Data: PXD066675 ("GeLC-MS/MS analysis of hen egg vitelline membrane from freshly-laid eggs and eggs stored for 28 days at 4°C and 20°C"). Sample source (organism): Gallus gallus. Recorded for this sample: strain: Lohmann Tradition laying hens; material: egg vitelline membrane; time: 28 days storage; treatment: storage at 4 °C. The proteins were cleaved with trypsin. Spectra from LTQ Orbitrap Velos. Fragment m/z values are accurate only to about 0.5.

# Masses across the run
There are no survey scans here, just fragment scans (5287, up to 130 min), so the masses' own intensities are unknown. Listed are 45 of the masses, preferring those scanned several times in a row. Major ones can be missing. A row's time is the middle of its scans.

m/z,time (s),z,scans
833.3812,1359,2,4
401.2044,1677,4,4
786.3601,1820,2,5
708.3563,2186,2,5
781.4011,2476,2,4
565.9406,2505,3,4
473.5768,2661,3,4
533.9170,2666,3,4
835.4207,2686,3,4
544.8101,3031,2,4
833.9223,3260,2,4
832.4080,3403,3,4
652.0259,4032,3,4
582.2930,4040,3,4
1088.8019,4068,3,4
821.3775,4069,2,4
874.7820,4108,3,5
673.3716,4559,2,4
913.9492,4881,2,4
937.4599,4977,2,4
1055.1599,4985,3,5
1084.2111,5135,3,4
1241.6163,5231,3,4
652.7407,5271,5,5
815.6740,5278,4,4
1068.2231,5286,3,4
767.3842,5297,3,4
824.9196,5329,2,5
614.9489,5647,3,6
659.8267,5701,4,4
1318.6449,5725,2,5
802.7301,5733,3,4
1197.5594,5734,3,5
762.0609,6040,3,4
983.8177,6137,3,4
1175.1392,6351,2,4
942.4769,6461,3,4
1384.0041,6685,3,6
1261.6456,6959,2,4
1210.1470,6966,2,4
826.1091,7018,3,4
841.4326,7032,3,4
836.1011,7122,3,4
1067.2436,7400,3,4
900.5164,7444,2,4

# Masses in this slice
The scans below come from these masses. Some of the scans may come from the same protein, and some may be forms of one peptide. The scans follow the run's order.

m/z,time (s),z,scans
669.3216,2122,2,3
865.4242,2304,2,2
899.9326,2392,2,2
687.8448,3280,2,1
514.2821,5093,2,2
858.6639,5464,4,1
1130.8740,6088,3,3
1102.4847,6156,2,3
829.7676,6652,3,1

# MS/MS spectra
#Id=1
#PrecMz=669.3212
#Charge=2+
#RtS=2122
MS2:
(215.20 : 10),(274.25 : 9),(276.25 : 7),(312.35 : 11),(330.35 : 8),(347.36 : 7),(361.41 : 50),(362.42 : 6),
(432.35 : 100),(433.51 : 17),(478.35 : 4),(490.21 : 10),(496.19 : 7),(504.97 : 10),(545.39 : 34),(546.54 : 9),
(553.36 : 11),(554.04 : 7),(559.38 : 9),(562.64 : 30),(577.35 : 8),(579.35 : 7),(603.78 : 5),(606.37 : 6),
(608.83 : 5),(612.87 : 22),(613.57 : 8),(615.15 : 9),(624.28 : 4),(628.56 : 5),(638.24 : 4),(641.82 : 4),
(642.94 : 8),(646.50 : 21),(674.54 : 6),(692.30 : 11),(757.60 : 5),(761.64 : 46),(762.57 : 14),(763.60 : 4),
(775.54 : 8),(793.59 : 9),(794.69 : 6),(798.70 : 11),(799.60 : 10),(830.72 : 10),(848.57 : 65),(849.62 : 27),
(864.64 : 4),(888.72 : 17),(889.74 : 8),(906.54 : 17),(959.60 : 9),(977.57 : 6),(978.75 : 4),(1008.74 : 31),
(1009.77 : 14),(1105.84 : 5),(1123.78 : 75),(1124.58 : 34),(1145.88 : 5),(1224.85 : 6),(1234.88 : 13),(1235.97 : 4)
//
Fragment annotation:
y2 +VR	274.25
y3 +S	361.41
y4 +A	432.35
y5 +I	545.39
y6 +T	646.50
y7 +D	761.64
y8 +S	848.57
y9 +C[+57.0215]	1008.74
y9^2	504.97
y10 +D	1123.78
y10^2	562.64
y11 +T	1224.85
y11^2	612.87
b2 +LT	215.20
b3 +D	330.35
b4 +C[+57.0215]	490.21
b5 +S	577.35
b6 +D	692.30
b7 +T	793.59
b8 +I	906.54
b9 +A	977.57
y6-H2O	628.56
b3-H2O	312.35
b5-H2O	559.38
b6-H2O	674.54
b7-H2O	775.54
b9-H2O	959.60
y3+i	362.42
y4+i	433.51
y5+i	546.54
y7+i	762.57
b7+i	794.69
y8+i	849.62
b9+i	978.75
y9+i	1009.77
y10+i	1124.58
Candidate sequences:
* LTDC[+57.0215]SDTIASVR (0.99)

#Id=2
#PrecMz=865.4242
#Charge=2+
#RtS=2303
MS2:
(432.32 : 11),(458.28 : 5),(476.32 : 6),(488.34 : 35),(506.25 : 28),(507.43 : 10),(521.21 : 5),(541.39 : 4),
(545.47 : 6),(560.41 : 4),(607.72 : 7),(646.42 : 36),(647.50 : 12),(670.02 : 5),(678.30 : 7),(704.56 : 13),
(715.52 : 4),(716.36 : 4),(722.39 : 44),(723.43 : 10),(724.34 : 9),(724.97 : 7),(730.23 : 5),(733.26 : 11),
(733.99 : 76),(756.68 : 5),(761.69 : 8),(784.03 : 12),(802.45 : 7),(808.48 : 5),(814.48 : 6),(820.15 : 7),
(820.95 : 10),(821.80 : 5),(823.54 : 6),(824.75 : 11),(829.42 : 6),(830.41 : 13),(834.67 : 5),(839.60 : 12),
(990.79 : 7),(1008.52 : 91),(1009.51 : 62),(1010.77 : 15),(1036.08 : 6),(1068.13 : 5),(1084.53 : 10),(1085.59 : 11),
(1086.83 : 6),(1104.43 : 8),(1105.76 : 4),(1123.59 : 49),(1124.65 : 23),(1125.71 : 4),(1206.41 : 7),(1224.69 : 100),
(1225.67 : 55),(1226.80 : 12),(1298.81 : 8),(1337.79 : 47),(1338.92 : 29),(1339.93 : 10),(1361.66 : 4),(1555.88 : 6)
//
Against scan 1, this peptide measures about 392.21 Da heavier. The peaks in common include scan 1's y4, y5, y6, y9, y10 and y11. Shifted by that mass: that scan's b3 to 722.39 (b6 here), b6 to 1084.53 (b9 here).
Fragment annotation:
y4	432.32
y5 +I	545.47
y6 +T	646.42
y9 +C[+57.0215]SD	1008.52
y10 +D	1123.59
y11 +T	1224.69
y12 +L	1337.79
y14^2 +TK	784.03
b4	506.25
b6 +TD	722.39
b9 +C[+57.0215]SD	1084.53
b14	1555.88
y8-H2O	830.41
b4-H2O	488.34
b6-H2O	704.56
b4+i	507.43
y6+i	647.50
b6+i	723.43
y9+i	1009.51
y10+i	1124.65
y11+i	1225.67
y12+i	1338.92
Candidate sequences:
* YTKLTDC[+57.0215]SDTIASVR (0.99)

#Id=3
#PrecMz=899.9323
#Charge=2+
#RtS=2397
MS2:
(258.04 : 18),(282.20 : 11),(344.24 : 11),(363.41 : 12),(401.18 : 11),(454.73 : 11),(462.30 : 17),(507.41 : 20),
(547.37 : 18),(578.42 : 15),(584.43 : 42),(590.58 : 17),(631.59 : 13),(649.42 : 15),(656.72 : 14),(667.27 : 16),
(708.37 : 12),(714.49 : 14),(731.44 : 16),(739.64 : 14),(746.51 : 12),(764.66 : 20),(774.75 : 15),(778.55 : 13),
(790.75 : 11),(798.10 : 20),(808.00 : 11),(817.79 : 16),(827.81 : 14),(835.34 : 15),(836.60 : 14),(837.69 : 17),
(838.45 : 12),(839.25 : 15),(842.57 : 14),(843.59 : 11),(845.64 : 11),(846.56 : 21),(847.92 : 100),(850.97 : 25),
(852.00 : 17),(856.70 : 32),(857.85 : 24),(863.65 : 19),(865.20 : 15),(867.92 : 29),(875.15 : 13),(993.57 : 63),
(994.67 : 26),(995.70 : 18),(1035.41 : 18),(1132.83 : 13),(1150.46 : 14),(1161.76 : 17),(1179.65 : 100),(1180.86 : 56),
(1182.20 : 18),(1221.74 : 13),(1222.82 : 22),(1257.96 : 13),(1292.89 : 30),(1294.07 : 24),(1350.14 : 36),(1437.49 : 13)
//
Fragment annotation:
y3 +SEK	363.41
y6 +AGS	578.42
y7 +A	649.42
y8 +D	764.66
y10 +TK	993.57
y11 +W	1179.65
y11^2	590.58
y12 +L	1292.89
y16^2	798.10
b12	1221.74
y7-H2O	631.59
y8-H2O	746.51
y11-H2O	1161.76
b11-H2O	1132.83
a8	778.55
y5 or b6	507.41
y13 or b14	1350.14
y10+i	994.67
y12+i	1294.07
Candidate sequences:
* FGSSAGLWTKDAAGSSEK (0.99)

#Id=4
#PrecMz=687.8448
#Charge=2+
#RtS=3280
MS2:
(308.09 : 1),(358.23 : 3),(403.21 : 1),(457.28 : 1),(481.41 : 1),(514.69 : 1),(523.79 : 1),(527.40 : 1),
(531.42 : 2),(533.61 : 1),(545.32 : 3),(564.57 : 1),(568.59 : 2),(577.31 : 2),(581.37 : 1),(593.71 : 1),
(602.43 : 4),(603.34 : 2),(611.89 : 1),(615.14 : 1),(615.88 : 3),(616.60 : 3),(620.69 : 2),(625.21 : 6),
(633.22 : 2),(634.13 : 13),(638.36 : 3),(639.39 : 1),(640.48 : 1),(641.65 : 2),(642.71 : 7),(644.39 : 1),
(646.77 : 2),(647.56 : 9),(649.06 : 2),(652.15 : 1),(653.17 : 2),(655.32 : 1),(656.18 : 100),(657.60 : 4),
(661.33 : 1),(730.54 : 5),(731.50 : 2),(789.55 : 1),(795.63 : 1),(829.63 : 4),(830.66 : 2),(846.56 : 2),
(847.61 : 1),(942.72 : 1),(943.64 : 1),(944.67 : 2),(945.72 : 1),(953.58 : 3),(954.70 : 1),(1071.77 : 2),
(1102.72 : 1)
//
Fragment annotation: no assignments
Candidate sequences:
* M[+15.9949]REFTLFSATR (0.90)

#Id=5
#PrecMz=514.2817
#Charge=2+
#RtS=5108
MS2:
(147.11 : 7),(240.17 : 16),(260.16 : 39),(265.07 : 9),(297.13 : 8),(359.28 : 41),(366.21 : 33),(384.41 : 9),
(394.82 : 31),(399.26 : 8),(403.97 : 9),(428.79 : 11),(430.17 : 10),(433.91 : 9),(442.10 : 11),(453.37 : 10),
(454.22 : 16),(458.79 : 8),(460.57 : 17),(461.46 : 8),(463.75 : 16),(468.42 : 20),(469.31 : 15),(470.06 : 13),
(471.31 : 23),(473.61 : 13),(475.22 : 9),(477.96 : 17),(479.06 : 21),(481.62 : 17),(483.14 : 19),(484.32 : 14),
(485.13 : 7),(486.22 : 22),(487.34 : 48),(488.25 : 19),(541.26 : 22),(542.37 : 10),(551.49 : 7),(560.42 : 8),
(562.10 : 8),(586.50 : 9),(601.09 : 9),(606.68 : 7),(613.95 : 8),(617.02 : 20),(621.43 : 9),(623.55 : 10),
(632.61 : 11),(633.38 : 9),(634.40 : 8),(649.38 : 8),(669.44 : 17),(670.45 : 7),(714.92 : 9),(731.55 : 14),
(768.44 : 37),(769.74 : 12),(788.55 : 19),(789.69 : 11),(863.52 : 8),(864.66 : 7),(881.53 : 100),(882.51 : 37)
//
Fragment annotation:
y1 +K	147.11
y2 +I	260.16
y3 +V	359.28
y4 +Q	487.34
y6 +PF	731.55
y7 +G	788.55
y7^2	394.82
y8^2 +Q	458.79
b2 +[-17.0265]-QQ	240.17
b3 +G	297.13
b5 +PF	541.26
b6 +Q	669.44
b7 +V	768.44
b8 +I	881.53
b8-H2O	863.52
y6^2 or a4	366.21
y4+i	488.25
b5+i	542.37
b6+i	670.45
y7+i	789.69
b8+i	882.51
Candidate sequences:
* [-17.0265]-QQGPFQVIK (0.99)

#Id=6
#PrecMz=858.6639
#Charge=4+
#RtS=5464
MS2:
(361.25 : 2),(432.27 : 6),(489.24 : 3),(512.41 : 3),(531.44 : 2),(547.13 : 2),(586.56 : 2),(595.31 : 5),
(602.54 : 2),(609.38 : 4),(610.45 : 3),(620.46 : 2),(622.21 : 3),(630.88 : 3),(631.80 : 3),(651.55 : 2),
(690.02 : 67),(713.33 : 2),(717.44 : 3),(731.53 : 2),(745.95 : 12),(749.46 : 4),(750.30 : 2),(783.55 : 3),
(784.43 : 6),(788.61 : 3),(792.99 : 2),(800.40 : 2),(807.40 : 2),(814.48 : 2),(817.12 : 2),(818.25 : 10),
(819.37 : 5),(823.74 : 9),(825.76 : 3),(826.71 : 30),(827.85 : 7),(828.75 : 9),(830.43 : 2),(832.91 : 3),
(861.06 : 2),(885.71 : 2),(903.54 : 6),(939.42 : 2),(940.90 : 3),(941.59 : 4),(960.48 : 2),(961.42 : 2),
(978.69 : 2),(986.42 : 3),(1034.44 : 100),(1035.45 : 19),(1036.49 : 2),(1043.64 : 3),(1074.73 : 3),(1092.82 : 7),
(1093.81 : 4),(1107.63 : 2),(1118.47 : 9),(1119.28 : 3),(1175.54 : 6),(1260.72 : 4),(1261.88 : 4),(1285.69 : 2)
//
Fragment annotation:
y7	717.44
y8 +E[+57.0215]	903.54
y9 +M	1034.44
y13^2	745.95
b5	620.46
b6 +E	749.46
b8 +TQ	978.69
b11 +NPA	1260.72
b6+i	750.30
y9+i	1035.45
b11+i	1261.88
Candidate sequences:
* EVDYLETQNPAPPC[+57.0215]VEVDEVLME[+57.0215]KQAATAK (0.15)
* EVDYLETQNPAPPC[+57.0215]VEVD[+57.0215]EVLMEKQAATAK (0.10)
* EVDYLETQNPAPPC[+57.0215]VEVDEVLM[+57.0215]EKQAATAK (0.05)
* EVDYLETQNPAPPC[+57.0215]VEVDE[+57.0215]VLMEKQAATAK (0.05)

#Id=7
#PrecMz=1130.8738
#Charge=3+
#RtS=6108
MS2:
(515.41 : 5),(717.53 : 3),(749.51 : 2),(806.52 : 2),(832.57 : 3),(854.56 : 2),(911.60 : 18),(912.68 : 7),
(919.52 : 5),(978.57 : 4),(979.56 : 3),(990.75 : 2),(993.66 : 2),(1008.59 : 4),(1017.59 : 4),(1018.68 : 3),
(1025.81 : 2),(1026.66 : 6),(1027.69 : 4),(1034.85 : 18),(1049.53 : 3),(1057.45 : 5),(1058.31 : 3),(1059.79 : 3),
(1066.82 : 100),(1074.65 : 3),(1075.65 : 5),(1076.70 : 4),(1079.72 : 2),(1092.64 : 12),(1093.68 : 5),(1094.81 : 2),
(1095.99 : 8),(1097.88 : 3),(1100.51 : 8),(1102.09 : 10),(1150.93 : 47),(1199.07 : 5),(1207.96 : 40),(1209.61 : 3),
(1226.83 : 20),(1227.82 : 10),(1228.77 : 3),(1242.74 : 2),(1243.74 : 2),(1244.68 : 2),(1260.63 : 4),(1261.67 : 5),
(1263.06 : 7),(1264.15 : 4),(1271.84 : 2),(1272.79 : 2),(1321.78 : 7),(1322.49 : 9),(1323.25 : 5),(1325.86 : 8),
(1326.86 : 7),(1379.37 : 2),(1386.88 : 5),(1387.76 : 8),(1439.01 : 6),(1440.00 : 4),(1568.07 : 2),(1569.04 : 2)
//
Fragment annotation:
y7	717.53
y9 +M[+15.9949]E	993.66
y18^2	1017.59
y24^2	1321.78
b6	749.51
b8 +TQ	978.57
b11 +NPA	1260.63
b9 or y20-H2O^2	1092.64
Candidate sequences:
* EVDYLETQNPAPPC[+57.0215]VEVDEVLM[+15.9949]EKQAATAK (0.60)

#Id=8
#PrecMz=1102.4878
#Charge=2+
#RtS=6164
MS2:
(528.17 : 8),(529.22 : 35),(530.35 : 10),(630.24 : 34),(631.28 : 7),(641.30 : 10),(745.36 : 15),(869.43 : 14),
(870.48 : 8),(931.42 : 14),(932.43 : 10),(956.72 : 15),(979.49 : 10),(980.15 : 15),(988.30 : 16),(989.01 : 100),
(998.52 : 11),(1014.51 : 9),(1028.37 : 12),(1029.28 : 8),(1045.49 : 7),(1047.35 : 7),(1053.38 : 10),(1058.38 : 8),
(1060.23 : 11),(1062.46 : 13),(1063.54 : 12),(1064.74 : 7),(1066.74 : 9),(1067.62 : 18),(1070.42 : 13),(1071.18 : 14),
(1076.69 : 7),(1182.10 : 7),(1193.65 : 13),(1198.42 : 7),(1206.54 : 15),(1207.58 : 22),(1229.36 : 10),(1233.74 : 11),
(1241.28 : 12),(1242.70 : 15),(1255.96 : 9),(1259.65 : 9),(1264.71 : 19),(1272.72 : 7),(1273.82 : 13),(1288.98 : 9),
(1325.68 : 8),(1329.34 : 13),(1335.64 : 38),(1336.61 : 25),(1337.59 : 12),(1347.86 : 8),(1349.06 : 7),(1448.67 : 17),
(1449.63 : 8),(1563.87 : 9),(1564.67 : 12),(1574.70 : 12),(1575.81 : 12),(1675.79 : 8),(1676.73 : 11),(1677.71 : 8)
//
Fragment annotation:
y4	529.22
y5 +T	630.24
y6 +D	745.36
y7 +W	931.42
y9 +QM[+15.9949]	1206.54
y10 +E	1335.64
y11 +I	1448.67
y13 +LD	1676.73
b5	528.17
b6 +L	641.30
b8 +DI	869.43
b9 +E	998.52
b13	1574.70
b14 +T	1675.79
y4+i	530.35
y5+i	631.28
b8+i	870.48
y7+i	932.43
y10+i	1336.61
y11+i	1449.63
b13+i	1575.81
y13+i	1677.71
Candidate sequences:
* LDPDSLDIEQM[+15.9949]WDTPC[+57.0215]PR (0.99)

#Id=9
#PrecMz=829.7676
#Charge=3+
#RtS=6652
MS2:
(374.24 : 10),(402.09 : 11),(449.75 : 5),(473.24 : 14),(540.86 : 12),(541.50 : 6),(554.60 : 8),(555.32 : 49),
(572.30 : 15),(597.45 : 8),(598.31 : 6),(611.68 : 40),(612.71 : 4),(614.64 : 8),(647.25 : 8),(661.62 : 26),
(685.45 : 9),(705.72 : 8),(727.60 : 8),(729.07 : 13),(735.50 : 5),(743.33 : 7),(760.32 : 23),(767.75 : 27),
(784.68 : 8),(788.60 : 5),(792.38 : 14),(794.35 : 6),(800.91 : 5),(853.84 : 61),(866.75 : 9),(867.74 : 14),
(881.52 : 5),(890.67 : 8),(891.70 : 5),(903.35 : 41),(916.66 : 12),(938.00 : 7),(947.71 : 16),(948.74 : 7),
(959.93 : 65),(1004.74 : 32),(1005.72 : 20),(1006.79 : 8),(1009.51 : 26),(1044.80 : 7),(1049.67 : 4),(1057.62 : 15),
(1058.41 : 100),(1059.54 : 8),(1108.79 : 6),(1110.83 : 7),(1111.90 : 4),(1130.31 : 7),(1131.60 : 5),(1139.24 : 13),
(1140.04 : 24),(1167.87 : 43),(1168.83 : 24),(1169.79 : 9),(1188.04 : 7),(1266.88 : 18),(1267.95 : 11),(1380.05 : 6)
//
Fragment annotation:
y4	614.64
y5 +L	727.60
y6 +Y	890.67
y7 +G	947.71
y8 +G	1004.74
y9 +Y	1167.87
y10 +V	1266.88
y11 +L	1380.05
y15^2	866.75
y17^2 +WV	1009.51
y18^2 +P	1057.62
y18^3	705.72
y19^2 +Y	1139.24
y20^2 +P	1188.04
y20^3	792.38
b3 +LPY	374.24
b10	1108.79
b11^2 +L	611.68
y4-NH3	597.45
y19-H2O^2	1130.31
y6+i	891.70
y7+i	948.74
y8+i	1005.72
y9+i	1168.83
y10+i	1267.95
Candidate sequences:
* LPYPWVGTGHLVYGGYLYYIR (0.99)

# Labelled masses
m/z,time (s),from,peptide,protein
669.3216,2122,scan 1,LTDC[+57.0215]SDTIASVR,OLFML3
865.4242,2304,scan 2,YTKLTDC[+57.0215]SDTIASVR,OLFML3
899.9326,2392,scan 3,FGSSAGLWTKDAAGSSEK,OLFML3
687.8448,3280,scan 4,M[+15.9949]REFTLFSATR,OLFML3
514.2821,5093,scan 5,[-17.0265]-QQGPFQVIK,OLFML3
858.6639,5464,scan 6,EVDYLETQNPAPPC[+57.0215]VEVDEVLME[+57.0215]KQAATAK (only a guess),"OLFML3, if the peptide is right"
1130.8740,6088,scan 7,EVDYLETQNPAPPC[+57.0215]VEVDEVLM[+15.9949]EKQAATAK (uncertain),"OLFML3, if the peptide is right"
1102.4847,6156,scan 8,LDPDSLDIEQM[+15.9949]WDTPC[+57.0215]PR,OLFML3
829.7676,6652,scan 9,LPYPWVGTGHLVYGGYLYYIR,OLFML3

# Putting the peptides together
- Scans 1, 2, 3, 4, 5, 8 and 9: 7 peptides of Olfactomedin-like protein 3 (OLFML3, Q25C36). These scans cover residues 127-141, 149-166, 184-194, 201-230 and 288-305 of its 392 residues. Scans 6 and 7 may belong here too.